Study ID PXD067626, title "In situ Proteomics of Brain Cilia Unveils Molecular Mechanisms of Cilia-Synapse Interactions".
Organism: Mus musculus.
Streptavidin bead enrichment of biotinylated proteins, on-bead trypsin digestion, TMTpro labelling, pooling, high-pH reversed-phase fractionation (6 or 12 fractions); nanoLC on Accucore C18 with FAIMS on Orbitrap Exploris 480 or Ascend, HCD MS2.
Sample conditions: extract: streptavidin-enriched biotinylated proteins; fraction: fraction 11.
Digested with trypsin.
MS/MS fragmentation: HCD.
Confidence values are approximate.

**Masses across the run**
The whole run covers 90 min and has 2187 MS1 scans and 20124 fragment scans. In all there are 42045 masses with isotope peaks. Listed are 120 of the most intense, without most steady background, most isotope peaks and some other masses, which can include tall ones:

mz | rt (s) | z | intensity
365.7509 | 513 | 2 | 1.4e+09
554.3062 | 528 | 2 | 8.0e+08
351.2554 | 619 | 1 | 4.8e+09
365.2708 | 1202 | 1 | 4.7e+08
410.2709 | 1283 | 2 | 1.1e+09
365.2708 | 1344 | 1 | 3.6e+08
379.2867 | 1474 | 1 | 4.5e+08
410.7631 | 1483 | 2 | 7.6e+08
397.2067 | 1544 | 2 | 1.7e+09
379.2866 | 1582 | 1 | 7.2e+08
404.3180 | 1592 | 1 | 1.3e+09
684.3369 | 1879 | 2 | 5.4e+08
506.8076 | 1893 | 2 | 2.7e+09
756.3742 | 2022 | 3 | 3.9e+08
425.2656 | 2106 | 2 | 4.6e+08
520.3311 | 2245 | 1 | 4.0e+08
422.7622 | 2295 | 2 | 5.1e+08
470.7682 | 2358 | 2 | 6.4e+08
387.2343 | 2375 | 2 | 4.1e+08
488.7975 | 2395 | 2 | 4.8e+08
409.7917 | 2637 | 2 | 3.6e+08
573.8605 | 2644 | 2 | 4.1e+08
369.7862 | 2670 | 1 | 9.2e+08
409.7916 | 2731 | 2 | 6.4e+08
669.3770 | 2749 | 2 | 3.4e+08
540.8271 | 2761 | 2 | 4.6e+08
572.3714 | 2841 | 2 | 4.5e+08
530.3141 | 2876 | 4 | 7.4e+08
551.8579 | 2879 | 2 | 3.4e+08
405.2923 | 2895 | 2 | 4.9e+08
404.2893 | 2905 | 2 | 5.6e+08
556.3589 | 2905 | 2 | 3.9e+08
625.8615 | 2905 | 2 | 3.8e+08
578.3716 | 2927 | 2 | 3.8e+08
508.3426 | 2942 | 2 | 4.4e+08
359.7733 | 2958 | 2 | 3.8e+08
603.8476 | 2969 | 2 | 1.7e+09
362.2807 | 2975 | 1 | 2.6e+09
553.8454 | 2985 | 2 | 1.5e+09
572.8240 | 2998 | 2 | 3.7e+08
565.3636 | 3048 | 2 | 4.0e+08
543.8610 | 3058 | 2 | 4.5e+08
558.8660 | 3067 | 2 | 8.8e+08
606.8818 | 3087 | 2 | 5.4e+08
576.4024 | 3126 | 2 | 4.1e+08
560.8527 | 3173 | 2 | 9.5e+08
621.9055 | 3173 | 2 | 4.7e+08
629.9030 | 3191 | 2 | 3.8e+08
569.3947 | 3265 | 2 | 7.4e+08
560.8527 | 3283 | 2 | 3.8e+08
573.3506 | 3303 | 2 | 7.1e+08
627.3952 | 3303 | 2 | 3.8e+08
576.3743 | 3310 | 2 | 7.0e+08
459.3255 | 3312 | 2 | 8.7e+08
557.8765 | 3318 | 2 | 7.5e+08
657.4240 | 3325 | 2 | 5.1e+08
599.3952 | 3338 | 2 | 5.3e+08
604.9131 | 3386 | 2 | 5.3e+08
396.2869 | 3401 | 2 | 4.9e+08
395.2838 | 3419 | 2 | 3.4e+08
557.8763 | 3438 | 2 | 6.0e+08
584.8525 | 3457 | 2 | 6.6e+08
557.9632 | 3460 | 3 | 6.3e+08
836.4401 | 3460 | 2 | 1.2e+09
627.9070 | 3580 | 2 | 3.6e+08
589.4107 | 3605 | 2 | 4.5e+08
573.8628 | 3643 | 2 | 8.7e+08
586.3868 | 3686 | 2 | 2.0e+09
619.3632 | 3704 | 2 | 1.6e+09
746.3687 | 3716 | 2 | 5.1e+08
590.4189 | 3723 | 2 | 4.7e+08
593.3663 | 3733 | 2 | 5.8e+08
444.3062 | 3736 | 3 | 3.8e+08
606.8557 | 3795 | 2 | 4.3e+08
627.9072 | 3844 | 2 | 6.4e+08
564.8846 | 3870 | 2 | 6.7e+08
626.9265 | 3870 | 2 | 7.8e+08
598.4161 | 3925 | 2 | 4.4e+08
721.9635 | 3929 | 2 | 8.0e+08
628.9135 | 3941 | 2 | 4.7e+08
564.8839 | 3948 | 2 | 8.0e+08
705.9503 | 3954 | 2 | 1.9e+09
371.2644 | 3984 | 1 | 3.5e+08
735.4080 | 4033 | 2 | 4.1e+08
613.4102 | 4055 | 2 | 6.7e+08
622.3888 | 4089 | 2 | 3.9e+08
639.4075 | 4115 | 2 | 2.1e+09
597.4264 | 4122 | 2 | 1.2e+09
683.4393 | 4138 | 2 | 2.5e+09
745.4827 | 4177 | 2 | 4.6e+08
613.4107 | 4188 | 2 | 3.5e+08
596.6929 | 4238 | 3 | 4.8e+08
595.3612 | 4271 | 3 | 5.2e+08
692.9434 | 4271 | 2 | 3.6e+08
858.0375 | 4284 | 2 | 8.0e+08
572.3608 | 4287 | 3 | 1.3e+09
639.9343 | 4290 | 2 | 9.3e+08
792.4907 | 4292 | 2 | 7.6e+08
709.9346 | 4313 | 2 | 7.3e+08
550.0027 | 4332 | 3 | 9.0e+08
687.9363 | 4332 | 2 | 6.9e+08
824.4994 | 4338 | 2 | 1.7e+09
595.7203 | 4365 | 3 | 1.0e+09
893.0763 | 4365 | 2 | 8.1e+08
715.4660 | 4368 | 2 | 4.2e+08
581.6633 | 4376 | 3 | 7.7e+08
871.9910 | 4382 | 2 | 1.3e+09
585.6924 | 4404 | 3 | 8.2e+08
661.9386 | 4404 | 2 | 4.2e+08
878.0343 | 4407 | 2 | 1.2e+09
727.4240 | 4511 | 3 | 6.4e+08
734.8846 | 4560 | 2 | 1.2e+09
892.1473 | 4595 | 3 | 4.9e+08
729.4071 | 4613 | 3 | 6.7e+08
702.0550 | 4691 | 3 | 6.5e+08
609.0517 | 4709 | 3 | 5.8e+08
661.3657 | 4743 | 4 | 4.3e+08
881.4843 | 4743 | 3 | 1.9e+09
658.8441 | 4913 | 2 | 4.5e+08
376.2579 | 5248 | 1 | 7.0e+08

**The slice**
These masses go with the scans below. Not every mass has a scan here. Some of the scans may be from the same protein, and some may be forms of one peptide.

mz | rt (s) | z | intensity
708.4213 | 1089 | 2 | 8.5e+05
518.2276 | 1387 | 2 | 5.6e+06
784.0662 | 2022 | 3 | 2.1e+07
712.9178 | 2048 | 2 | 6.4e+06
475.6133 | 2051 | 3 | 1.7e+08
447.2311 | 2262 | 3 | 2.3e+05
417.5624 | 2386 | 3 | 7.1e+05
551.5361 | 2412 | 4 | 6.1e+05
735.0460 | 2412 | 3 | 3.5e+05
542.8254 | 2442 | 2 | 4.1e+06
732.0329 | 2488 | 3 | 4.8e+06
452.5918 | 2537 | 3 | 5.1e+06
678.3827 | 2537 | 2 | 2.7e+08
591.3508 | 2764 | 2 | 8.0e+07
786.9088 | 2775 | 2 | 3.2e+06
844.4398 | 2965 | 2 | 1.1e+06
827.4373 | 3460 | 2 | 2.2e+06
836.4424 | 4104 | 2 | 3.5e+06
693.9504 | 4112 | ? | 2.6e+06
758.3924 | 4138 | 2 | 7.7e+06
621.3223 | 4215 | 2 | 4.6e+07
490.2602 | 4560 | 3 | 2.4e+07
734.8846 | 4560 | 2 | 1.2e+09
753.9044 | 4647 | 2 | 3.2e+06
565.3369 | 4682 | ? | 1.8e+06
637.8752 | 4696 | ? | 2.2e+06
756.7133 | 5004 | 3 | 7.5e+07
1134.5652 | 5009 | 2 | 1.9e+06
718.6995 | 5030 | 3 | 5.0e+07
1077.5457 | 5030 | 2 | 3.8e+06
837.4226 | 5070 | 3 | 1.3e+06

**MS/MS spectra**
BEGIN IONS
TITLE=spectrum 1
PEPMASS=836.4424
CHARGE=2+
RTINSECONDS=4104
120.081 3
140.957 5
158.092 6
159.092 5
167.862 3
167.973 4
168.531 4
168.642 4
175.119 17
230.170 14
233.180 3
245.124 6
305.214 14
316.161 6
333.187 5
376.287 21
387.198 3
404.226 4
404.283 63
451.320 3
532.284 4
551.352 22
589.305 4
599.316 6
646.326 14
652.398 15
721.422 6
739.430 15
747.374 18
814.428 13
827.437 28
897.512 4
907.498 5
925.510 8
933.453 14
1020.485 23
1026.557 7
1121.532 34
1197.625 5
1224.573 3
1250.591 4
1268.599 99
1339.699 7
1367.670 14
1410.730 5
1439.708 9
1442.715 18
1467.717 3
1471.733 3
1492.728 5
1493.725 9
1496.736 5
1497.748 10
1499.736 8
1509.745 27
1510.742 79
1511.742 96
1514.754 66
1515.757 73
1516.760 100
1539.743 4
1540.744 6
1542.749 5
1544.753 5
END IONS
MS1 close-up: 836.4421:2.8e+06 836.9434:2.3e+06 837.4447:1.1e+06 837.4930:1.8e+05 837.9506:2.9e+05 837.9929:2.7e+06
Likeliest peptide: (+304.21)-VFTSWTGGGAAASR
Match confidence: high
Matched peaks:
immonium F: 120.081
y1-NH3: 158.092
immonium W: 159.092
y1: 175.119
y2-NH3: 245.124
cleaved tag: 305.214
y3-NH3: 316.161
y3: 333.187
a1: 376.287
y4-NH3: 387.198
y4: 404.226
b1: 404.283
y6: 532.284
b2: 551.352
y7: 589.305
y8: 646.326
b3: 652.398
b4-H2O: 721.422
b4: 739.430
y9: 747.374
p-H2O(2+): 827.437
a5: 897.512
b5-H2O: 907.498
b5: 925.510
y10: 933.453
y11: 1020.485
b6: 1026.557
y12: 1121.532
b9: 1197.625
y13-H2O: 1250.591
y13: 1268.599
b11: 1339.699
b12: 1410.730

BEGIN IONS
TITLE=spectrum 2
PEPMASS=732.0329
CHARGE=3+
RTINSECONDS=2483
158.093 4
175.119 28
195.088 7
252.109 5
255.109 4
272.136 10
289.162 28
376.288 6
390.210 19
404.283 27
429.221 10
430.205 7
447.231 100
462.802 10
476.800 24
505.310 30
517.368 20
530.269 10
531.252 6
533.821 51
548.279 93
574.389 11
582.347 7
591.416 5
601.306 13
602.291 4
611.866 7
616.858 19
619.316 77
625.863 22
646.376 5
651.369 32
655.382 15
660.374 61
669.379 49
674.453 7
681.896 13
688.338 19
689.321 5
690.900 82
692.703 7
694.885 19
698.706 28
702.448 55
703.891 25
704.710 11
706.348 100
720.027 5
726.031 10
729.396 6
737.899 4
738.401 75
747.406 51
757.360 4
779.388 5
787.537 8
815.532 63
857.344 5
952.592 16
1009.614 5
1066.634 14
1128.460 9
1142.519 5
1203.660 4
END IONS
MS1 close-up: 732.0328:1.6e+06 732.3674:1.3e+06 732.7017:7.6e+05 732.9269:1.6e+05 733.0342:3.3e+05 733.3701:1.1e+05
Likeliest peptide: (+304.21)-VLGQLHGGPSSC(+47.98)SATGTNR
Match confidence: fairly high
Matched peaks:
y1-NH3: 158.093
y1: 175.119
int(HG): 195.088
int(HGG): 252.109
y2-NH3: 272.136
y2: 289.162
a1: 376.288
y3: 390.210
b1: 404.283
y4-H2O: 429.221
y4-NH3: 430.205
y4: 447.231
b6(2+): 476.800
b7(2+): 505.310
b2: 517.368
y5-H2O: 530.269
y5-NH3: 531.252
b8(2+): 533.821
y5: 548.279
b3: 574.389
b9(2+): 582.347
y6-H2O: 601.306
y6-NH3: 602.291
b10-H2O(2+): 616.858
y6: 619.316
b10(2+): 625.863
b11-H2O(2+): 660.374
b11(2+): 669.379
a4: 674.453
y7-H2O: 688.338
y7-NH3: 689.321
b4: 702.448
y7: 706.348
p-H2O(3+): 726.031
b13-H2O(2+): 779.388
a5: 787.537
b5: 815.532
y8: 857.344
b6: 952.592
b7: 1009.614
b8: 1066.634
y11: 1128.460

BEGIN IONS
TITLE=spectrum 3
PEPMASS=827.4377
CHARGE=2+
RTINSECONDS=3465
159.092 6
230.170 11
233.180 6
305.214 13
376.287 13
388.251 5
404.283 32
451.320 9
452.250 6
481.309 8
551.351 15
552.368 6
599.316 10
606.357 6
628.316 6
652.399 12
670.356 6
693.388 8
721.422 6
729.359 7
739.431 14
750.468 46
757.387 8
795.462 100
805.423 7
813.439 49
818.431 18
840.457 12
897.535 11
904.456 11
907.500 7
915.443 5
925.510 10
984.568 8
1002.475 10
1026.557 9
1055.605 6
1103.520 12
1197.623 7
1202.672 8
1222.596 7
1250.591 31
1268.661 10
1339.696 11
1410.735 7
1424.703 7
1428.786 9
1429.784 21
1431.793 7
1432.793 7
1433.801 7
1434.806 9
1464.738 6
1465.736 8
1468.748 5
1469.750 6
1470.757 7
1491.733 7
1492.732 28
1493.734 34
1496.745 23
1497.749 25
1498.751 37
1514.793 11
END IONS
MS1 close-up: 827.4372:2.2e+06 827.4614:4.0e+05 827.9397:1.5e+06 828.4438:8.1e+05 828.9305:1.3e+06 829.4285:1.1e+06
Relative to scan 1, this peptide measures about 18.01 Da lighter. Shared peaks include scan 1's b2, b3, b4, b5, b6, b9, b11 and b12. Shifted by that mass: scan 1's y8 to 628.316, y9 to 729.359, y10 to 915.443, y11 to 1002.475, y12 to 1103.520.
Likeliest peptide: (+304.21)-VFTSWTGGGAAAS(-18.01)R
Match confidence: fairly high
Matched peaks:
immonium W: 159.092
cleaved tag: 305.214
a1: 376.287
b1: 404.283
b2: 551.351
y8: 628.316
b3: 652.399
b4-H2O: 721.422
y9: 729.359
b4: 739.431
p-H2O(2+): 818.431
b5-H2O: 907.500
y10: 915.443
b5: 925.510
y11: 1002.475
b6: 1026.557
y12: 1103.520
b9: 1197.623
y13: 1250.591
b10: 1268.661
b11: 1339.696
b12: 1410.735

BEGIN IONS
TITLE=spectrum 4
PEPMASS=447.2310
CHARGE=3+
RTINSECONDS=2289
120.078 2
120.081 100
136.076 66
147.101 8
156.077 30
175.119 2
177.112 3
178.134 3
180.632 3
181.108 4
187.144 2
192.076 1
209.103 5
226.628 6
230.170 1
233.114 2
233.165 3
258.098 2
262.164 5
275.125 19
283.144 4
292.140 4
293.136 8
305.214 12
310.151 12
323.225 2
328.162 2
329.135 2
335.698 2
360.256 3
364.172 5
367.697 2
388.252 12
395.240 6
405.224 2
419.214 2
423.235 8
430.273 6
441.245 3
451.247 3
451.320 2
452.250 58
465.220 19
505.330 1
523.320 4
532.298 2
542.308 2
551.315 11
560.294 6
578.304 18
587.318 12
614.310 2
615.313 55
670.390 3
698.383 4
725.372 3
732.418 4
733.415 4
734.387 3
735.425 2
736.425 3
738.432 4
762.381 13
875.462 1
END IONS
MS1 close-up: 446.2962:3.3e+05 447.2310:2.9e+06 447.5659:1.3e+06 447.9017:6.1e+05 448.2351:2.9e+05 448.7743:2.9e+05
Likeliest peptide: (+304.21)-M(+15.99)YFLTAHH
Match confidence: high
Matched peaks:
immonium F: 120.081
immonium Y: 136.076
y1: 156.077
int(AH-CO): 181.108
int(AH): 209.103
y4(2+): 233.114
y2-H2O: 275.125
int(TAH-H2O): 292.140
y2: 293.136
cleaved tag: 305.214
int(TAH): 310.151
y3: 364.172
int(LTAH): 423.235
b1: 452.250
y4: 465.220
b2-CH4SO: 551.315
y5-H2O: 560.294
y5: 578.304
a2: 587.318
b2: 615.313
b3-CH4SO: 698.383
y6: 725.372
a3: 734.387
b3: 762.381
b4: 875.462

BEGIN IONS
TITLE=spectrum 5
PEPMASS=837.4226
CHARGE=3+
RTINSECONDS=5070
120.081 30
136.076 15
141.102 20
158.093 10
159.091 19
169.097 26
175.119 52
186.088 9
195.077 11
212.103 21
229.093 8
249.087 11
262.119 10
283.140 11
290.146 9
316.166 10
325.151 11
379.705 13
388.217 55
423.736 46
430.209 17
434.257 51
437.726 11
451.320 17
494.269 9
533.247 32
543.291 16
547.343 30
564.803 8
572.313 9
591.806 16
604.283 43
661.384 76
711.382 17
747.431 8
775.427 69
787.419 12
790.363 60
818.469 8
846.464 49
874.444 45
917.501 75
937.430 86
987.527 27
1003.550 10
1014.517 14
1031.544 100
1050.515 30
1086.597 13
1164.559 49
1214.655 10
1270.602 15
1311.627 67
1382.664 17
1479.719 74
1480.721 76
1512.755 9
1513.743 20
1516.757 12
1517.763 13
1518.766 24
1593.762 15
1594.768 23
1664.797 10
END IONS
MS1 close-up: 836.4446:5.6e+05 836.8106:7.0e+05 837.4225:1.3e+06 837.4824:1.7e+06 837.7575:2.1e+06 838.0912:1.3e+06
Likeliest peptide: (+304.21)-ELNNAANPAFNLFWAGWDR
Match confidence: high
Matched peaks:
immonium F: 120.081
int(PA-CO): 141.102
y1-NH3: 158.093
immonium W: 159.091
int(PA): 169.097
y1: 175.119
int(NA): 186.088
int(NP): 212.103
int(NN): 229.093
int(FN): 262.119
int(ANP): 283.140
y2: 290.146
int(PAF): 316.166
int(NPAF): 430.209
b1: 434.257
y4: 533.247
int(PAFNL): 543.291
b2: 547.343
y5: 604.283
b3: 661.384
a4: 747.431
b4: 775.427
y6: 790.363
a5: 818.469
b5: 846.464
b6: 917.501
y7: 937.430
a7: 1003.550
b7-NH3: 1014.517
b7: 1031.544
y8: 1050.515
y9: 1164.559
y10: 1311.627
y11: 1382.664
y12: 1479.719
y12 isotope: 1480.721
y13: 1593.762
y13 isotope: 1594.768
y14: 1664.797

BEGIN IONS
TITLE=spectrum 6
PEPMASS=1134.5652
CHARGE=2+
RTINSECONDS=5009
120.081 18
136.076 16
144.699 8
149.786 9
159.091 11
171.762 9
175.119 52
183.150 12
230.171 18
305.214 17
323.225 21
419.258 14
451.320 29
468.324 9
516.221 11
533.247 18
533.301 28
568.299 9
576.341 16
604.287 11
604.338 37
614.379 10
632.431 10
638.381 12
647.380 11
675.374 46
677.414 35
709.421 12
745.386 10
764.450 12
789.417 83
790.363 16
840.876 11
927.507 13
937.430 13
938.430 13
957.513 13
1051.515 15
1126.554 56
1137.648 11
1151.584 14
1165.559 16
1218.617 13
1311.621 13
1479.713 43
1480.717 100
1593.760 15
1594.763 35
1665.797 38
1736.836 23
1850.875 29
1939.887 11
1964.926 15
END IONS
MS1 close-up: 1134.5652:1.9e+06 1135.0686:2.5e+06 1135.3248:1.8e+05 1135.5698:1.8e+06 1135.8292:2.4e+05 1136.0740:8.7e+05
Relative to scan 5, this peptide measures about 242.13 Da lighter. Recurring here: scan 5's y1, y4, y5, y6, y7, y10, y12 and y13. Moved by the same mass: that scan's b3 to 419.258 (b1 here), b4 to 533.301 (b2 here), b5 to 604.338 (b3 here), b6 to 675.374 (b4 here), b7 to 789.417 (b5 here).
Likeliest peptide: (+304.21)-NNAANPAFNLFWAGWDR
Match confidence: high
Matched peaks:
immonium F: 120.081
immonium W: 159.091
y1: 175.119
cleaved tag: 305.214
b1: 419.258
y4-NH3: 516.221
y4: 533.247
b2: 533.301
a3: 576.341
y5: 604.287
b3: 604.338
a4: 647.380
b4: 675.374
b5: 789.417
y6: 790.363
y7: 937.430
y7 isotope: 938.430
b7: 957.513
b9: 1218.617
y10: 1311.621
y12: 1479.713
y13: 1593.760

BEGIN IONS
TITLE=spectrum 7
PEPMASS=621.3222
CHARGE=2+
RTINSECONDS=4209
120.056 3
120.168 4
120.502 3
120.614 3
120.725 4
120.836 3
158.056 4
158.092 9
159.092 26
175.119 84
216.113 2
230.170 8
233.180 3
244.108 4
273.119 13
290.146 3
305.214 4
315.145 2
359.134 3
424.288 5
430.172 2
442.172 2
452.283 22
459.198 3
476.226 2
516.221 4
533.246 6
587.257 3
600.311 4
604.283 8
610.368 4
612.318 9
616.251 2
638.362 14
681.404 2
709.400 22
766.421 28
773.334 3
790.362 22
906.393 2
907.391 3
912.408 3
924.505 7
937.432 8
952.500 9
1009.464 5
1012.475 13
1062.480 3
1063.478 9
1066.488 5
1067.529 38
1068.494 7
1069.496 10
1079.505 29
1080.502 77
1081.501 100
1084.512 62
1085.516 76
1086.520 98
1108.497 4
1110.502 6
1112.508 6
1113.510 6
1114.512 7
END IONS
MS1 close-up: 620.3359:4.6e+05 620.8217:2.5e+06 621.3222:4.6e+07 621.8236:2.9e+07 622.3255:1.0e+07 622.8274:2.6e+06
Relative to scan 6, the neutral mass is about 1026.49 Da lighter. Shared peaks include that scan's y1, y4, y5 and y6.
Likeliest peptide: (+304.21)-FWAGWDR
Match confidence: high
Matched peaks:
y1-NH3: 158.092
immonium W: 159.092
y1: 175.119
y2-NH3: 273.119
y2: 290.146
cleaved tag: 305.214
int(WAG): 315.145
int(GWD): 359.134
a1: 424.288
int(AGWD): 430.172
b1: 452.283
y3-NH3: 459.198
y3: 476.226
y4-NH3: 516.221
y4: 533.246
y5-NH3: 587.257
y5: 604.283
a2: 610.368
p-H2O(2+): 612.318
b2: 638.362
a3: 681.404
b3: 709.400
b4: 766.421
y6-NH3: 773.334
y6: 790.362
a5: 924.505
b5: 952.500
b6: 1067.529

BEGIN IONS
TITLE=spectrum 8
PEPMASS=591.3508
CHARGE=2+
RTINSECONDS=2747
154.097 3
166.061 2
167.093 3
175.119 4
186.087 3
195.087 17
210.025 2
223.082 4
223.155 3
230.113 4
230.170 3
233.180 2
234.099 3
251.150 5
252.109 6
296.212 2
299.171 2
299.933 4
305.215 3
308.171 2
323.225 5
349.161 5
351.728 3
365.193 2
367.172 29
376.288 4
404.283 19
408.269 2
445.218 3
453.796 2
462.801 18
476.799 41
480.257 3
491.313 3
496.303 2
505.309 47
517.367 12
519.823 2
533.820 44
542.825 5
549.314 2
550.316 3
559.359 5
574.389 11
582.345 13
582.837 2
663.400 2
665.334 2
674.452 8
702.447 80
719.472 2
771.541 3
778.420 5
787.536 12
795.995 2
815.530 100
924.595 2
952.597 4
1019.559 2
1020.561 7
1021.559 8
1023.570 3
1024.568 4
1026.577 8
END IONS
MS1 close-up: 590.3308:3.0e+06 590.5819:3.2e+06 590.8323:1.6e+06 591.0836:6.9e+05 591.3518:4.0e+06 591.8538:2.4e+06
Relative to scan 2, the neutral mass is about 1012.39 Da lighter. The peaks in common include scan 2's b2, b3, b4, b5, b6, b6(2+), b7(2+) and b8(2+).
Likeliest peptide: (+304.21)-VLGQLHGGP
Match confidence: high
Matched peaks:
int(HG-CO): 167.093
int(GQ): 186.087
int(HG): 195.087
int(LH-CO): 223.155
y3: 230.113
int(LH): 251.150
int(HGG): 252.109
int(LGQ): 299.171
cleaved tag: 305.215
int(LHG): 308.171
y4-H2O: 349.161
int(LHGG): 365.193
y4: 367.172
a1: 376.288
b1: 404.283
b6(2+): 476.799
y5: 480.257
b7-H2O(2+): 496.303
b7(2+): 505.309
b2: 517.367
b8(2+): 533.820
b3: 574.389
p-H2O(2+): 582.345
p-NH3(2+): 582.837
y7: 665.334
a4: 674.452
b4: 702.447
y8: 778.420
a5: 787.536
b5: 815.530
a6: 924.595
b6: 952.597

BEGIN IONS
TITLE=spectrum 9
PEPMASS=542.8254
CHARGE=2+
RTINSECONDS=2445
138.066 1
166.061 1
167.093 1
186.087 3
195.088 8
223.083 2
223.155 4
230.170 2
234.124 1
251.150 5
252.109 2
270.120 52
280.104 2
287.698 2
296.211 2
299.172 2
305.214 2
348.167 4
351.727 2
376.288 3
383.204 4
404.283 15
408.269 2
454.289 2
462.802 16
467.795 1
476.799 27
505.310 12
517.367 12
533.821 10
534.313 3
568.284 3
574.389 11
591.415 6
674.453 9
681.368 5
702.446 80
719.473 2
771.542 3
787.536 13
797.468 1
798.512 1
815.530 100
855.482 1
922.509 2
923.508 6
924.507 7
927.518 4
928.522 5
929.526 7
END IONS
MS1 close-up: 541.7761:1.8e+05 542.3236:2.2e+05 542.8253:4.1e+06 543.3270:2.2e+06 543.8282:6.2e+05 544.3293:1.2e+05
Compared with scan 8, the neutral mass is about 97.05 Da lighter. Recurring here: scan 8's b1, b2, b3, b4, b5, b6(2+) and b7(2+). Shifted by that mass: that scan's y4 to 270.120 (y3 here), y5 to 383.204 (y4 here), y7 to 568.284 (y6 here), y8 to 681.368 (y7 here).
Likeliest peptide: (+304.21)-VLGQLHGG
Match confidence: high
Matched peaks:
int(HG-CO): 167.093
int(GQ): 186.087
int(HG): 195.088
int(LH-CO): 223.155
int(LH): 251.150
y3-H2O: 252.109
y3: 270.120
int(LGQ): 299.172
cleaved tag: 305.214
a1: 376.288
y4: 383.204
b1: 404.283
b6-H2O(2+): 467.795
b6(2+): 476.799
b7(2+): 505.310
b2: 517.367
p-H2O(2+): 533.821
p-NH3(2+): 534.313
y6: 568.284
b3: 574.389
a4: 674.453
y7: 681.368
b4: 702.446
a5: 787.536
b5: 815.530

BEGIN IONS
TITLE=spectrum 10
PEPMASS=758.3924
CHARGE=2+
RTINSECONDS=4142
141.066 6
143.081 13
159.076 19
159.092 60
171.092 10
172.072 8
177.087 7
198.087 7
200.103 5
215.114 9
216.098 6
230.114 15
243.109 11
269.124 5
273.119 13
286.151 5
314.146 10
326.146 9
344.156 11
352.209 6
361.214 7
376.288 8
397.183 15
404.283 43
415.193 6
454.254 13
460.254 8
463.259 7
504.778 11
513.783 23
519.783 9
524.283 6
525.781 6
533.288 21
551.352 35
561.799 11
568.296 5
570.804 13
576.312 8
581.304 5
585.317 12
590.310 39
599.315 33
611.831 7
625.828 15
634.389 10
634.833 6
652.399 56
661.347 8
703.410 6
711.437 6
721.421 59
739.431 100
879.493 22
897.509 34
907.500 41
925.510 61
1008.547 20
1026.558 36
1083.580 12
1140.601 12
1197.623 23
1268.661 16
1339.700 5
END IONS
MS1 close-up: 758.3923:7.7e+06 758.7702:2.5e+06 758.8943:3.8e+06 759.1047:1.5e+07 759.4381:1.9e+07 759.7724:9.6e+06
Relative to scan 1, this peptide measures about 156.10 Da lighter. Shared peaks include scan 1's b1, b2, b3, b4, b5, b6, b9 and b11. Shifted by that mass: scan 1's y3 to 177.087 (y2 here).
Likeliest peptide: (+304.21)-VFTSWTGGGAAAS
Match confidence: high
Matched peaks:
int(AA): 143.081
y2-H2O: 159.076
immonium W: 159.092
int(GGG): 172.072
y2: 177.087
int(TGG-H2O): 198.087
int(GAA): 200.103
int(TGG): 216.098
y3-H2O: 230.114
int(GGGA): 243.109
int(TGGG): 273.119
a1: 376.288
b1: 404.283
y6-H2O: 415.193
b2: 551.352
b3-H2O: 634.389
b3: 652.399
a4: 711.437
b4-H2O: 721.421
b4: 739.431
b5-H2O: 907.500
b5: 925.510
b6-H2O: 1008.547
b6: 1026.558
b7: 1083.580
b8: 1140.601
b9: 1197.623
b10: 1268.661
b11: 1339.700

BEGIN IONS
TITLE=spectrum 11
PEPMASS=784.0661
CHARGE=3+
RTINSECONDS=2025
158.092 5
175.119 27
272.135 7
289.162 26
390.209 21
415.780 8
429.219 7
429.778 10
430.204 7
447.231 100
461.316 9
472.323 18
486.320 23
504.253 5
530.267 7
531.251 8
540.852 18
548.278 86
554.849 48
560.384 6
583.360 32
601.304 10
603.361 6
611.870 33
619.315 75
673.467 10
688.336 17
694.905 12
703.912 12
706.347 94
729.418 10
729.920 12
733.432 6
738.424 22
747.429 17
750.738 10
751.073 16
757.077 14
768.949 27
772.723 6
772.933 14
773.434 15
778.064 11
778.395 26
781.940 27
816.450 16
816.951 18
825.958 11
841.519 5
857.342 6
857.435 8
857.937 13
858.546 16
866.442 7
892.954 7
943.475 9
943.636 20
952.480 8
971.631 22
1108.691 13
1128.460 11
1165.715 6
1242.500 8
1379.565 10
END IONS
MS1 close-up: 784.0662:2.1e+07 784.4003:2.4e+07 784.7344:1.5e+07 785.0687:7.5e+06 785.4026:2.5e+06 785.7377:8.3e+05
Against scan 2, the neutral mass is about 156.10 Da heavier. Shared peaks include scan 2's y2, y3, y4, y5, y6, y7, y8 and y11. Shifted by that mass: that scan's b1 to 560.384 (b2 here), b2 to 673.467 (b3 here), b4 to 858.546 (b5 here), b5 to 971.631 (b6 here), b6 to 1108.691 (b7 here).
Likeliest peptide: (+304.21)-RVLGQLHGGPSSC(+47.98)SATGTNR
Match confidence: fairly high
Matched peaks:
y1-NH3: 158.092
y1: 175.119
y2-NH3: 272.135
y2: 289.162
y3: 390.209
y4-H2O: 429.219
b5(2+): 429.778
y4-NH3: 430.204
y4: 447.231
b1: 461.316
b6(2+): 486.320
y5-H2O: 530.267
y5-NH3: 531.251
y5: 548.278
b7(2+): 554.849
b2: 560.384
b8(2+): 583.360
y6-H2O: 601.304
b9-NH3(2+): 603.361
b9(2+): 611.870
y6: 619.315
b3: 673.467
y7-H2O: 688.336
b11-H2O(2+): 694.905
b11(2+): 703.912
y7: 706.347
b12-H2O(2+): 738.424
b12(2+): 747.429
p-H2O(3+): 778.064
p-NH3(3+): 778.395
b5-NH3: 841.519
y8: 857.342
b14-H2O(2+): 857.435
b14-H2O(2+) isotope: 857.937
b5: 858.546
b14(2+): 866.442
b15-H2O(2+): 892.954
b16-H2O(2+): 943.475
a6: 943.636
b16(2+): 952.480
b6: 971.631
b7: 1108.691
y11: 1128.460
b8: 1165.715
y13: 1242.500
y14: 1379.565

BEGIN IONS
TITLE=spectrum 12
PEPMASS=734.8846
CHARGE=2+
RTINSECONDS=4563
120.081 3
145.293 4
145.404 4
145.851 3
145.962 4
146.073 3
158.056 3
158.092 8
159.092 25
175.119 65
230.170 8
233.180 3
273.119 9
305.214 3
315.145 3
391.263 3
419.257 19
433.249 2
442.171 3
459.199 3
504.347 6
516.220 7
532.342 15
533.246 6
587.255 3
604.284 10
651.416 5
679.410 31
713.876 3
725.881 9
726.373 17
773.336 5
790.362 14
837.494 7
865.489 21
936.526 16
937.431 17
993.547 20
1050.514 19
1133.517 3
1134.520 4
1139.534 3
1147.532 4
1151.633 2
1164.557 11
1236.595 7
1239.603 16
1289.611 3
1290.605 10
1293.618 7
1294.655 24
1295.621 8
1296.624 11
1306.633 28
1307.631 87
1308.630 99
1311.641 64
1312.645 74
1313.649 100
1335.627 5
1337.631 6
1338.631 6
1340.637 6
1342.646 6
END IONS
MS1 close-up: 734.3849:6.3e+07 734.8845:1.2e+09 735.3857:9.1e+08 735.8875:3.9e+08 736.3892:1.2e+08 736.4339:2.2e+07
Relative to scan 7, the neutral mass is about 227.12 Da heavier. Shared peaks include scan 7's y1, y4, y5 and y6. Shifted by that mass: that scan's b1 to 679.410 (b3 here), b2 to 865.489 (b4 here), b3 to 936.526 (b5 here), b4 to 993.547 (b6 here), b6 to 1294.655 (b8 here).
Likeliest peptide: (+304.21)-NLFWAGWDR
Match confidence: high
Matched peaks:
immonium F: 120.081
y1-NH3: 158.092
immonium W: 159.092
y1: 175.119
y2-NH3: 273.119
cleaved tag: 305.214
int(WAG): 315.145
a1: 391.263
b1: 419.257
y3-NH3: 459.199
a2: 504.347
y4-NH3: 516.220
b2: 532.342
y4: 533.246
y5-NH3: 587.255
y5: 604.284
a3: 651.416
b3: 679.410
p-H2O(2+): 725.881
p-NH3(2+): 726.373
y6-NH3: 773.336
y6: 790.362
a4: 837.494
b4: 865.489
b5: 936.526
y7: 937.431
b6: 993.547
y8: 1050.514
b8: 1294.655

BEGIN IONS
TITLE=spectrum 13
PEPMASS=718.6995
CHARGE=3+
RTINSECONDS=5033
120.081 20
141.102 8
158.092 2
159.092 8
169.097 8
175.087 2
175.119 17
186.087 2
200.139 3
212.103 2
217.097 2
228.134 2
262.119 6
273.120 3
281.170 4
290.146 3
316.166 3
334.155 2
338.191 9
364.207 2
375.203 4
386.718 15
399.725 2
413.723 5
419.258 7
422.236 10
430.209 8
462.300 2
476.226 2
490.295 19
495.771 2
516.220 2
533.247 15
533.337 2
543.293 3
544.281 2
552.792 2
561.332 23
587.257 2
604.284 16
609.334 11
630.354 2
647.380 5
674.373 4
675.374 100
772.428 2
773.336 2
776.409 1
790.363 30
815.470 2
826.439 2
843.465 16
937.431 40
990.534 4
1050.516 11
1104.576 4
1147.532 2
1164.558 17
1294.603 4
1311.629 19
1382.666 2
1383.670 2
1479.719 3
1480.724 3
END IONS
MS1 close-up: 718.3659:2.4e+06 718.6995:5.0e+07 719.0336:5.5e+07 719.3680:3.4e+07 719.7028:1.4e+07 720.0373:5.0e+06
Against scan 6, this peptide measures about 114.04 Da lighter. Shared peaks include that scan's b1, y1, y4, y5, y6, y7, y10 and y12. Shifted by that mass: that scan's b3 to 490.295 (b2 here), b4 to 561.332 (b3 here), b5 to 675.374 (b4 here), b7 to 843.465 (b6 here), b9 to 1104.576 (b8 here).
Likeliest peptide: (+304.21)-NAANPAFNLFWAGWDR
Match confidence: high
Matched peaks:
immonium F: 120.081
int(PA-CO): 141.102
y1-NH3: 158.092
immonium W: 159.092
int(PA): 169.097
y1: 175.119
int(AN): 186.087
int(NL-CO): 200.139
int(NP): 212.103
int(NL): 228.134
int(FN): 262.119
y2-NH3: 273.120
y2: 290.146
int(PAF): 316.166
int(FW): 334.155
int(FNL): 375.203
b1: 419.258
int(NPAF): 430.209
a2: 462.300
y3: 476.226
b2: 490.295
y4-NH3: 516.220
y4: 533.247
a3: 533.337
int(PAFNL): 543.293
b3: 561.332
y5-NH3: 587.257
y5: 604.284
a4: 647.380
b4: 675.374
b5: 772.428
y6-NH3: 773.336
y6: 790.363
a6: 815.470
b6-NH3: 826.439
b6: 843.465
y7: 937.431
b7: 990.534
y8: 1050.516
b8: 1104.576
y9-NH3: 1147.532
y9: 1164.558
y10-NH3: 1294.603
y10: 1311.629
y11: 1382.666
y11 isotope: 1383.670
y12: 1479.719
y12 isotope: 1480.724

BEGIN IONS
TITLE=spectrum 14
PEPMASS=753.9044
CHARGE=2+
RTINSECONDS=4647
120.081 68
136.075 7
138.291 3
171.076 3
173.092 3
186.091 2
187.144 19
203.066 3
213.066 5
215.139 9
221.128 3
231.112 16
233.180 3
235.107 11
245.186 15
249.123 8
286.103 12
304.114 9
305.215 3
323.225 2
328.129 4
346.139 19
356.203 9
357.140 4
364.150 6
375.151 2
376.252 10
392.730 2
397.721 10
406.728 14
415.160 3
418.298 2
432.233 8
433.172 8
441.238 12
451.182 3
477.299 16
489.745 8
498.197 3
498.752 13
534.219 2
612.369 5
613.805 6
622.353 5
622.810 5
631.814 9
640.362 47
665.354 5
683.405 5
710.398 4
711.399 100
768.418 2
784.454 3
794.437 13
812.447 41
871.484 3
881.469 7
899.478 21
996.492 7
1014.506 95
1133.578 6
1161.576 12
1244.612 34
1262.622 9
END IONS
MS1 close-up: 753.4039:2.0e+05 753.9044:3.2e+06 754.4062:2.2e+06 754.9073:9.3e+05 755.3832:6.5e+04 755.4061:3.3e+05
Likeliest peptide: (+304.21)-ATYATSDFTLL
Match confidence: high
Matched peaks:
immonium F: 120.081
immonium Y: 136.075
int(AT): 173.092
int(TL-CO): 187.144
int(SD): 203.066
int(TL): 215.139
int(FT-CO): 221.128
int(FT-H2O): 231.112
int(YA): 235.107
y2: 245.186
int(FT): 249.123
int(TSD-H2O): 286.103
int(TSD): 304.114
cleaved tag: 305.215
int(DFT-H2O): 346.139
int(DFT): 364.150
int(ATSD): 375.151
b1: 376.252
int(TSDF): 451.182
b2: 477.299
a3: 612.369
b3-H2O: 622.353
b3: 640.362
a4: 683.405
b4: 711.399
a5: 784.454
b5-H2O: 794.437
b5: 812.447
a6: 871.484
b6-H2O: 881.469
b6: 899.478
b7-H2O: 996.492
b7: 1014.506
a8: 1133.578
b8: 1161.576
b9-H2O: 1244.612
b9: 1262.622

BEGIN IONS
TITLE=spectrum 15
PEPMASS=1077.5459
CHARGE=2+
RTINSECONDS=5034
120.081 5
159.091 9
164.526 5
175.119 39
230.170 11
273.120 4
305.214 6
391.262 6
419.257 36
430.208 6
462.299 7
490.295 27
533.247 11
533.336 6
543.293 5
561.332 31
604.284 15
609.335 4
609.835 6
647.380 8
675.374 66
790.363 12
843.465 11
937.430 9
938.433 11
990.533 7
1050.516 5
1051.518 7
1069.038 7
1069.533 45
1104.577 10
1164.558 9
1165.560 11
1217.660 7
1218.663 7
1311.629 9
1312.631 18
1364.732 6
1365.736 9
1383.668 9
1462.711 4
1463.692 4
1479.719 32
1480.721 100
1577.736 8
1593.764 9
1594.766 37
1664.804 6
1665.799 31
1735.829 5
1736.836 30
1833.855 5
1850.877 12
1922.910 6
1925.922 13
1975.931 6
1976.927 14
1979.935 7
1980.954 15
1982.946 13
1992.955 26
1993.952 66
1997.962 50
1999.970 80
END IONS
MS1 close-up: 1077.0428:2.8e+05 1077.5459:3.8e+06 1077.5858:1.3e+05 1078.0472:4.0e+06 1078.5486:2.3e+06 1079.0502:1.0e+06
Same neutral mass as scan 13, in a different charge state and at about the same time. The peaks in common include that scan's y4, y5, y6, y7, y8, y9, y10 and y12.
Likeliest peptide: (+304.21)-NAANPAFNLFWAGWDR
Match confidence: high
Matched peaks:
immonium F: 120.081
immonium W: 159.091
y1: 175.119
y2-NH3: 273.120
cleaved tag: 305.214
a1: 391.262
b1: 419.257
int(NPAF): 430.208
a2: 462.299
b2: 490.295
y4: 533.247
a3: 533.336
int(PAFNL): 543.293
b3: 561.332
y5: 604.284
a4: 647.380
b4: 675.374
y6: 790.363
b6: 843.465
y7: 937.430
b7: 990.533
y8: 1050.516
p-NH3(2+): 1069.038
b8: 1104.577
y9: 1164.558
y9 isotope: 1165.560
b9: 1217.660
b9 isotope: 1218.663
y10: 1311.629
b10: 1364.732
b10 isotope: 1365.736
y12: 1479.719
y13: 1593.764
y14: 1664.804
y15: 1735.829

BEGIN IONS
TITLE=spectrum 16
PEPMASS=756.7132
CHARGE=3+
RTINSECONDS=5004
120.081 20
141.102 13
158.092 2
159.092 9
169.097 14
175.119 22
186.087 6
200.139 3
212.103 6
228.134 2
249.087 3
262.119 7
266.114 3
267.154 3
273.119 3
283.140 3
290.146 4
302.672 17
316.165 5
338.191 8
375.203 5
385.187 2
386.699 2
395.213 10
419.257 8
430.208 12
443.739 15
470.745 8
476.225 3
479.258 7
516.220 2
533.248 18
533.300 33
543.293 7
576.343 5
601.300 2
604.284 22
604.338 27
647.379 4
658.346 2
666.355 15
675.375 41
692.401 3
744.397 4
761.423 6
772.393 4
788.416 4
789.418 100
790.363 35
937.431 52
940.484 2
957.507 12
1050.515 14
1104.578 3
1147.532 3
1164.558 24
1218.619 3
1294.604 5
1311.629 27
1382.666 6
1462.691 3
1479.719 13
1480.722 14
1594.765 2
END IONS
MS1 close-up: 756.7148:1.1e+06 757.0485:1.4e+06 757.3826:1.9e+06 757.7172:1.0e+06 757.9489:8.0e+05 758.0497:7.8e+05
The same neutral mass as scan 6, in a different charge state and at about the same time. The peaks in common include scan 6's b9, y1, y4, y5, y6, y7, y10 and y12.
Likeliest peptide: (+304.21)-NNAANPAFNLFWAGWDR
Match confidence: high
Matched peaks:
immonium F: 120.081
int(PA-CO): 141.102
y1-NH3: 158.092
immonium W: 159.092
int(PA): 169.097
y1: 175.119
int(NA): 186.087
int(NL-CO): 200.139
int(NP): 212.103
int(NL): 228.134
int(FN): 262.119
y2-NH3: 273.119
int(ANP): 283.140
y2: 290.146
int(PAF): 316.165
int(FNL): 375.203
b1: 419.257
int(NPAF): 430.208
y3: 476.225
y4-NH3: 516.220
y4: 533.248
b2: 533.300
int(PAFNL): 543.293
a3: 576.343
y5: 604.284
b3: 604.338
a4: 647.379
b4-NH3: 658.346
b4: 675.375
a5: 761.423
b5-NH3: 772.393
b5: 789.418
y6: 790.363
y7: 937.431
b7-NH3: 940.484
b7: 957.507
y8: 1050.515
b8: 1104.578
y9-NH3: 1147.532
y9: 1164.558
b9: 1218.619
y10-NH3: 1294.604
y10: 1311.629
y11: 1382.666
y12-NH3: 1462.691
y12: 1479.719
y12 isotope: 1480.722

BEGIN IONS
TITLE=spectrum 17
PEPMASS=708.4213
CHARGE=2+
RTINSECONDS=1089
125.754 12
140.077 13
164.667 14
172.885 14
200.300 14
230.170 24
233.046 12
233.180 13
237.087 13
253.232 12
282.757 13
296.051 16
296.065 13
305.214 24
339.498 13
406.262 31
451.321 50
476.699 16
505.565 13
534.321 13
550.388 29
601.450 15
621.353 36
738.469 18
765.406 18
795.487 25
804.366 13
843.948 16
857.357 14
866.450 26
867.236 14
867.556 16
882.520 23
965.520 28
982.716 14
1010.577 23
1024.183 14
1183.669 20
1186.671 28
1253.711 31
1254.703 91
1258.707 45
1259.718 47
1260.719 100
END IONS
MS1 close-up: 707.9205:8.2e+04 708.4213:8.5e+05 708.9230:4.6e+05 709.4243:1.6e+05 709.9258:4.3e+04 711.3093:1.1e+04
Likeliest peptide: (+304.21)-TQSGSTVK(+304.21)
Match confidence: high
Matched peaks:
cleaved tag: 305.214
b1: 406.262
y1: 451.321
b2: 534.321
y2: 550.388
b3: 621.353
y4: 738.469
b5: 765.406
y5: 795.487
b6: 866.450
y6: 882.520
b7: 965.520
y7: 1010.577

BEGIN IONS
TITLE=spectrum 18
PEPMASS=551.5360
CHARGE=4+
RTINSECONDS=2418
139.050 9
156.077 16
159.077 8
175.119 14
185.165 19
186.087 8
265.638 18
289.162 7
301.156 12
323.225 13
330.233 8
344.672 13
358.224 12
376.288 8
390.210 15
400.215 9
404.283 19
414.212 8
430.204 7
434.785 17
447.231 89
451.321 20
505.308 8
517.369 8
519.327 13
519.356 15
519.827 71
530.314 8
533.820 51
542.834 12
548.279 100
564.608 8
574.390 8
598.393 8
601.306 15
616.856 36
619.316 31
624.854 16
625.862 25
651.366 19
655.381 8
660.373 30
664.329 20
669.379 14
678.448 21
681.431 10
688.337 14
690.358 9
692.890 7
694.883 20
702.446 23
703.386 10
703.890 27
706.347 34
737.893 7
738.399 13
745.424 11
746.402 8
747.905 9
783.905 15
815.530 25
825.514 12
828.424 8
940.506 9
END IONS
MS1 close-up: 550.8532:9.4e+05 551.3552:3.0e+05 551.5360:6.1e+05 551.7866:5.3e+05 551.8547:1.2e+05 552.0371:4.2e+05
Relative to scan 2, this peptide measures about 9.04 Da heavier. The peaks in common include that scan's b11(2+), y1, y2, y3, y4, y5, y6 and y7.
Likeliest peptide: (+304.21)-VLGQLHGGPSSC(+57.02)SATGTNR
Match confidence: high
Matched peaks:
int(SA): 159.077
y1: 175.119
int(GQ): 186.087
y5-H2O(2+): 265.638
y2: 289.162
y6-H2O(2+): 301.156
y7-H2O(2+): 344.672
a1: 376.288
y3: 390.210
b1: 404.283
y4-NH3: 430.204
y4: 447.231
b7(2+): 505.308
b2: 517.369
b8(2+): 533.820
y5: 548.279
b3: 574.390
y6-H2O: 601.306
b10-H2O(2+): 616.856
y6: 619.316
b10(2+): 625.862
b11-H2O(2+): 660.373
b11(2+): 669.379
y7-H2O: 688.337
b4: 702.446
y7: 706.347
b13-H2O(2+): 783.905
b5: 815.530
b14(2+): 828.424

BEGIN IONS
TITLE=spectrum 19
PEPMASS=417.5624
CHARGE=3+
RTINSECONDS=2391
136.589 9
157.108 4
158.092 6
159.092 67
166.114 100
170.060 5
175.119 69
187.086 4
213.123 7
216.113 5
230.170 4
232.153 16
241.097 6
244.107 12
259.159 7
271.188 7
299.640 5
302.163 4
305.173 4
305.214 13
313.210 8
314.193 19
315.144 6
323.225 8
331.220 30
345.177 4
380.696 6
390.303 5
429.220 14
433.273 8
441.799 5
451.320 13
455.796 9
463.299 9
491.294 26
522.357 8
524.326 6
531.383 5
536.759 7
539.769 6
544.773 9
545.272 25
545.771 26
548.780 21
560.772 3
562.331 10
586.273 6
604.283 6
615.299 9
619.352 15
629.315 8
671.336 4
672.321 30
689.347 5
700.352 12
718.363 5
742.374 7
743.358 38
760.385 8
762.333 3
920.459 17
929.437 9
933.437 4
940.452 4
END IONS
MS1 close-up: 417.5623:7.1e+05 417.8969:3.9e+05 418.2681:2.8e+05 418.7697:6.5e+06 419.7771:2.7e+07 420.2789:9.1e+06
Likeliest peptide: (+304.21)-WAGWDRR
Match confidence: fairly high
Matched peaks:
y1-H2O: 157.108
y1-NH3: 158.092
immonium W: 159.092
y2(2+): 166.114
y1: 175.119
int(GW-CO): 216.113
int(GW): 244.107
cleaved tag: 305.214
y2-H2O: 313.210
y2-NH3: 314.193
int(AGW): 315.144
y2: 331.220
y5(2+): 345.177
y6(2+): 380.696
y3-NH3: 429.220
a1: 463.299
b1: 491.294
b2: 562.331
y4-NH3: 615.299
b3: 619.352
y5-H2O: 671.336
y5-NH3: 672.321
y5: 689.347
y6-H2O: 742.374
y6-NH3: 743.358
y6: 760.385
b5: 920.459

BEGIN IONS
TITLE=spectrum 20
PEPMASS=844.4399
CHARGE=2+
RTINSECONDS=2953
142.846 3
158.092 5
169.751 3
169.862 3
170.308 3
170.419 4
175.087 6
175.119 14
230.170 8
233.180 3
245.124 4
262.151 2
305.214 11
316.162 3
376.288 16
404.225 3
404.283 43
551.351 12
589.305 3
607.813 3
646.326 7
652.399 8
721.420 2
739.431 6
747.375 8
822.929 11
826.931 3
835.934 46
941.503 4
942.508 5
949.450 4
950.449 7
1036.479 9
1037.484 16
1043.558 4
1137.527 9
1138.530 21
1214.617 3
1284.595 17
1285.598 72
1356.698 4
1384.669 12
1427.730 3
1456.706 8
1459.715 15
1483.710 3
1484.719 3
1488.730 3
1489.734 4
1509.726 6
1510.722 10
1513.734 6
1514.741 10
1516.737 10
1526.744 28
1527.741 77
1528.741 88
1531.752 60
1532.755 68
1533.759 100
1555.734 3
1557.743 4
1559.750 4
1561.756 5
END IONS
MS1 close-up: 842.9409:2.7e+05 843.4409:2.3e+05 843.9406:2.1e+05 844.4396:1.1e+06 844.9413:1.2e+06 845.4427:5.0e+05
Compared with scan 1, this peptide measures about 15.99 Da heavier. The peaks in common include scan 1's b2, b3, b4, y1, y4, y7, y8 and y9. Shifted by that mass: scan 1's b5 to 941.503, y10 to 949.450, y11 to 1036.479, y12 to 1137.527, y13 to 1284.595.
Likeliest peptide: (+304.21)-VFTSW(+15.99)TGGGAAASR
Match confidence: fairly high
Matched peaks:
y1-NH3: 158.092
y1: 175.119
y2-NH3: 245.124
y2: 262.151
cleaved tag: 305.214
y3-NH3: 316.162
a1: 376.288
y4: 404.225
b1: 404.283
b2: 551.351
y7: 589.305
y8: 646.326
b3: 652.399
b4-H2O: 721.420
b4: 739.431
y9: 747.375
p-NH3(2+): 835.934
b5: 941.503
y10: 949.450
y11: 1036.479
y12: 1137.527
y13: 1284.595

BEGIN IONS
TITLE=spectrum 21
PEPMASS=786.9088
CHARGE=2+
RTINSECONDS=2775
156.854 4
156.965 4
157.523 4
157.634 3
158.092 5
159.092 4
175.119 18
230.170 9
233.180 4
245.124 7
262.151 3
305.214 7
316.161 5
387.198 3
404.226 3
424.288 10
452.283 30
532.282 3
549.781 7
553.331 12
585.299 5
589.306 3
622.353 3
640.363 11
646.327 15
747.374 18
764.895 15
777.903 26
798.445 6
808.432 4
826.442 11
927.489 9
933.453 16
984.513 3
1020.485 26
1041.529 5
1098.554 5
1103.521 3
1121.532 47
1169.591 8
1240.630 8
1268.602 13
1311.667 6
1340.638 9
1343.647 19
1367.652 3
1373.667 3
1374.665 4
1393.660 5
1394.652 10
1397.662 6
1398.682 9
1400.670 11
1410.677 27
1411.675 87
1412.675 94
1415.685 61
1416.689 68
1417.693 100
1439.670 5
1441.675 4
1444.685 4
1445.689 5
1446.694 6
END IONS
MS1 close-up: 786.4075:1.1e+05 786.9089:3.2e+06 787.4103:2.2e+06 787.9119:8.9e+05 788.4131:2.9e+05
Compared with scan 1, this peptide measures about 99.07 Da lighter. Recurring here: that scan's y4, y6, y7, y8, y9, y10, y11 and y12. Moved by the same mass: scan 1's b2 to 452.283 (b1 here), b3 to 553.331 (b2 here), b4 to 640.363 (b3 here), b5 to 826.442 (b4 here), b6 to 927.489 (b5 here).
Likeliest peptide: (+304.21)-FTSWTGGGAAASR
Match confidence: high
Matched peaks:
y1-NH3: 158.092
immonium W: 159.092
y1: 175.119
y2-NH3: 245.124
y2: 262.151
cleaved tag: 305.214
y3-NH3: 316.161
y4-NH3: 387.198
y4: 404.226
a1: 424.288
b1: 452.283
y6: 532.282
b2: 553.331
y7: 589.306
b3-H2O: 622.353
b3: 640.363
y8: 646.327
y9: 747.374
p-H2O(2+): 777.903
a4: 798.445
b4-H2O: 808.432
b4: 826.442
b5: 927.489
y10: 933.453
b6: 984.513
y11: 1020.485
b7: 1041.529
b8: 1098.554
y12-H2O: 1103.521
y12: 1121.532
b9: 1169.591
b10: 1240.630
b11: 1311.667

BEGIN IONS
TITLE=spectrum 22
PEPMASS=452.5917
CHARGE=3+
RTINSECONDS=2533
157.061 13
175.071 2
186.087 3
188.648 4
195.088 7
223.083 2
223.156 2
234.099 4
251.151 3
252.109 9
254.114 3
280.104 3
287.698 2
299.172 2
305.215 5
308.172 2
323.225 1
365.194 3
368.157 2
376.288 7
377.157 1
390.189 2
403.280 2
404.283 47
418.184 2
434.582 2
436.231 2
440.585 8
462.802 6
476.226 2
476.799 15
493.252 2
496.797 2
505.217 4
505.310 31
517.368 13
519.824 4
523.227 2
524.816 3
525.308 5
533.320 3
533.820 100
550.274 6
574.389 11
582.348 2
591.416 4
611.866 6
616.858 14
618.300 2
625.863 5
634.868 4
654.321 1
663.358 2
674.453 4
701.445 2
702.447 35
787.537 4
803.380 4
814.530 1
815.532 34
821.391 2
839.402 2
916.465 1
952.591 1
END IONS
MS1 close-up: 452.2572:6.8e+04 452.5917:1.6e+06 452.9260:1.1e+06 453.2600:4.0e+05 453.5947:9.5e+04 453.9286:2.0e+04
Against scan 8, the neutral mass is about 174.07 Da heavier. Shared peaks include scan 8's b2, b3, b4, b5, b6, b6(2+), b7(2+) and b8(2+). Shifted by that mass: that scan's y5 to 654.321 (y7 here), y7 to 839.402 (y9 here).
Likeliest peptide: (+304.21)-VLGQLHGGPSS
Match confidence: high
Matched peaks:
y2-H2O: 175.071
int(GQ): 186.087
int(HG): 195.088
int(LH-CO): 223.156
int(LH): 251.151
int(HGG): 252.109
int(LGQ): 299.172
cleaved tag: 305.215
int(LHG): 308.172
int(LHGG): 365.194
a1: 376.288
b1: 404.283
int(GQLH): 436.231
b6(2+): 476.799
b7-NH3(2+): 496.797
b7(2+): 505.310
b2: 517.368
y6-H2O: 523.227
b8-H2O(2+): 524.816
b8-NH3(2+): 525.308
b8(2+): 533.820
b3: 574.389
b9(2+): 582.348
b10-H2O(2+): 616.858
b10(2+): 625.863
y7: 654.321
a4: 674.453
b4: 702.447
a5: 787.537
b5: 815.532
y9-H2O: 821.391
y9: 839.402
b6: 952.591

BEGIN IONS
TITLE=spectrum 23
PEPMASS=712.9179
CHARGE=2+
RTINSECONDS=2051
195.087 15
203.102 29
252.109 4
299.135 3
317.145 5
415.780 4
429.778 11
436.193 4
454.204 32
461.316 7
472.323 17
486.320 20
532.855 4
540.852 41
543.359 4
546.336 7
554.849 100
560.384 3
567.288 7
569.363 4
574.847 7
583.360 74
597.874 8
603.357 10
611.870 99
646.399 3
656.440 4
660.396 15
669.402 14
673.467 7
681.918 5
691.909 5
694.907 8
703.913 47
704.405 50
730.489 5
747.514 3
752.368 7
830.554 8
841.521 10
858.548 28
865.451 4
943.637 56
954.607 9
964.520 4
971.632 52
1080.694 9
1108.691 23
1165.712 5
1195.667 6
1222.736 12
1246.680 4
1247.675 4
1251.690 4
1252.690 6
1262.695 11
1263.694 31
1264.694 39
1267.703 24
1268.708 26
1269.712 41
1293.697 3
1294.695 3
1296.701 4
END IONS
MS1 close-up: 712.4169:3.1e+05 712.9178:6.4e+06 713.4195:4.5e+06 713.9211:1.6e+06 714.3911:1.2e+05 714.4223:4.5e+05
Against scan 11, the neutral mass is about 925.36 Da lighter. Recurring here: that scan's b5(2+), b6, b6(2+), b7, b7(2+), b8, b8(2+) and b9(2+). Shifted by that mass: scan 11's y11 to 203.102 (y2 here), y13 to 317.145 (y4 here), y14 to 454.204 (y5 here).
Likeliest peptide: (+304.21)-RVLGQLHGGPS
Match confidence: high
Matched peaks:
int(HG): 195.087
y2: 203.102
int(HGG): 252.109
y4-H2O: 299.135
y4: 317.145
b5(2+): 429.778
y5-H2O: 436.193
y5: 454.204
b1: 461.316
b6(2+): 486.320
b2-NH3: 543.359
b7-NH3(2+): 546.336
b7(2+): 554.849
b2: 560.384
y6: 567.288
b8-NH3(2+): 574.847
b8(2+): 583.360
b9-NH3(2+): 603.357
b9(2+): 611.870
b3-NH3: 656.440
b10(2+): 660.396
b3: 673.467
p-H2O(2+): 703.913
p-NH3(2+): 704.405
b4: 730.489
y8: 752.368
a5: 830.554
b5-NH3: 841.521
b5: 858.548
y9: 865.451
a6: 943.637
b6-NH3: 954.607
y10: 964.520
b6: 971.632
a7: 1080.694
b7: 1108.691
b8: 1165.712
b9: 1222.736

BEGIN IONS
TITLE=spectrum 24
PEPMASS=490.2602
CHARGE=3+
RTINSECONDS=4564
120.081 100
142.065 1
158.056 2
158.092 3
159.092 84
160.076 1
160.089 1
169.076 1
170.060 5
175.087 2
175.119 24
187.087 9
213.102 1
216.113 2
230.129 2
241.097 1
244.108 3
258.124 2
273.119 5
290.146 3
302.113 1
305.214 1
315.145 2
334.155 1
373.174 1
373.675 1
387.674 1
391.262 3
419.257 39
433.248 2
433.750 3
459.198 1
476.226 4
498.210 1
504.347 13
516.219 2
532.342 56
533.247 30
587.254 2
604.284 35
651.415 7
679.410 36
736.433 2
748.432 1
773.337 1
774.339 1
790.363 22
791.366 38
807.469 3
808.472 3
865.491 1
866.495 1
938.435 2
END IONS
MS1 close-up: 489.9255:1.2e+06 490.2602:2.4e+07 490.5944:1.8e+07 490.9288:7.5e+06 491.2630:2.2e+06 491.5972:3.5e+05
The same neutral mass as scan 12, at another charge and at about the same time. Recurring here: scan 12's b1, b2, b3, b4, y1, y4, y5 and y6.
Likeliest peptide: (+304.21)-NLFWAGWDR
Match confidence: high
Matched peaks:
immonium F: 120.081
y1-NH3: 158.092
immonium W: 159.092
y1: 175.119
int(GW-CO): 216.113
int(GW): 244.108
y4-H2O(2+): 258.124
y2-NH3: 273.119
y2: 290.146
int(WD): 302.113
cleaved tag: 305.214
int(WAG): 315.145
int(FW): 334.155
a1: 391.262
b1: 419.257
y3-NH3: 459.198
y3: 476.226
a2: 504.347
y4-NH3: 516.219
b2: 532.342
y4: 533.247
y5-NH3: 587.254
y5: 604.284
a3: 651.415
b3: 679.410
y6-NH3: 773.337
y6: 790.363
b4: 865.491

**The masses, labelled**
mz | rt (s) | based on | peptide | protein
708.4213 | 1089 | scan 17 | (+304.21)-TQSGSTVK(+304.21) | Protease 1 (P15636) of Achromobacter lyticus, a contaminant
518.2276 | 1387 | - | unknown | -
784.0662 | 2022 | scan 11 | (+304.21)-RVLGQLHGGPSSC(+47.98)SATGTNR | Protease 1 (P15636) of Achromobacter lyticus, a contaminant
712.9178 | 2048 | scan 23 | (+304.21)-RVLGQLHGGPS | Protease 1 (P15636) of Achromobacter lyticus, a contaminant
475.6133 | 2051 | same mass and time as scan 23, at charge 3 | (+304.21)-RVLGQLHGGPS | Protease 1 (P15636) of Achromobacter lyticus, a contaminant
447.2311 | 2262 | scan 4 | (+304.21)-M(+15.99)YFLTAHH | Protease 1 (P15636) of Achromobacter lyticus, a contaminant
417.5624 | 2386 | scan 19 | (+304.21)-WAGWDRR | Protease 1 (P15636) of Achromobacter lyticus, a contaminant
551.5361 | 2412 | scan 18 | (+304.21)-VLGQLHGGPSSC(+57.02)SATGTNR | Protease 1 (P15636) of Achromobacter lyticus, a contaminant
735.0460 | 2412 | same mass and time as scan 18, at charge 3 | (+304.21)-VLGQLHGGPSSC(+57.02)SATGTNR | Protease 1 (P15636) of Achromobacter lyticus, a contaminant
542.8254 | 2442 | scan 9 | (+304.21)-VLGQLHGG | Protease 1 (P15636) of Achromobacter lyticus, a contaminant
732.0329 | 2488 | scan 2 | (+304.21)-VLGQLHGGPSSC(+47.98)SATGTNR | Protease 1 (P15636) of Achromobacter lyticus, a contaminant
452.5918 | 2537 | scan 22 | (+304.21)-VLGQLHGGPSS | Protease 1 (P15636) of Achromobacter lyticus, a contaminant
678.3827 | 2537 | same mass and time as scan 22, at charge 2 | (+304.21)-VLGQLHGGPSS | Protease 1 (P15636) of Achromobacter lyticus, a contaminant
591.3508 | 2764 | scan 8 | (+304.21)-VLGQLHGGP | Protease 1 (P15636) of Achromobacter lyticus, a contaminant
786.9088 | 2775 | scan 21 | (+304.21)-FTSWTGGGAAASR | Protease 1 (P15636) of Achromobacter lyticus, a contaminant
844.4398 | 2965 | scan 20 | (+304.21)-VFTSW(+15.99)TGGGAAASR | Protease 1 (P15636) of Achromobacter lyticus, a contaminant
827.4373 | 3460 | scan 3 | (+304.21)-VFTSWTGGGAAAS(-18.01)R | Protease 1 (P15636) of Achromobacter lyticus, a contaminant
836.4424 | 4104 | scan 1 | (+304.21)-VFTSWTGGGAAASR | Protease 1 (P15636) of Achromobacter lyticus, a contaminant
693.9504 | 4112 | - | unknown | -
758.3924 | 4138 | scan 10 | (+304.21)-VFTSWTGGGAAAS | Protease 1 (P15636) of Achromobacter lyticus, a contaminant
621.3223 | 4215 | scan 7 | (+304.21)-FWAGWDR | Protease 1 (P15636) of Achromobacter lyticus, a contaminant
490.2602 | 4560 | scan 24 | (+304.21)-NLFWAGWDR | Protease 1 (P15636) of Achromobacter lyticus, a contaminant
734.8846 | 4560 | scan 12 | (+304.21)-NLFWAGWDR | Protease 1 (P15636) of Achromobacter lyticus, a contaminant
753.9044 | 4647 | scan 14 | (+304.21)-ATYATSDFTLL | Protease 1 (P15636) of Achromobacter lyticus, a contaminant
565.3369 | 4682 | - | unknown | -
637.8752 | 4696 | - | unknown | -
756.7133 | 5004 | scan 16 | (+304.21)-NNAANPAFNLFWAGWDR | Protease 1 (P15636) of Achromobacter lyticus, a contaminant
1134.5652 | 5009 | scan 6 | (+304.21)-NNAANPAFNLFWAGWDR | Protease 1 (P15636) of Achromobacter lyticus, a contaminant
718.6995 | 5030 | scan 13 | (+304.21)-NAANPAFNLFWAGWDR | Protease 1 (P15636) of Achromobacter lyticus, a contaminant
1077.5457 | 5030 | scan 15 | (+304.21)-NAANPAFNLFWAGWDR | Protease 1 (P15636) of Achromobacter lyticus, a contaminant
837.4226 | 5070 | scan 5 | (+304.21)-ELNNAANPAFNLFWAGWDR | Protease 1 (P15636) of Achromobacter lyticus, a contaminant

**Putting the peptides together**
- Scans 1, 2, 3, 4, 5, 6, 7, 8, 9, 10, 11, 12, 13, 14, 15, 16, 17, 18, 19, 20, 21, 22, 23 and 24: 18 peptides of Protease 1 (P15636, Achromobacter lyticus), a common contaminant. These scans cover residues 255-262, 304-342, 409-428 and 435-448 of its 653 residues.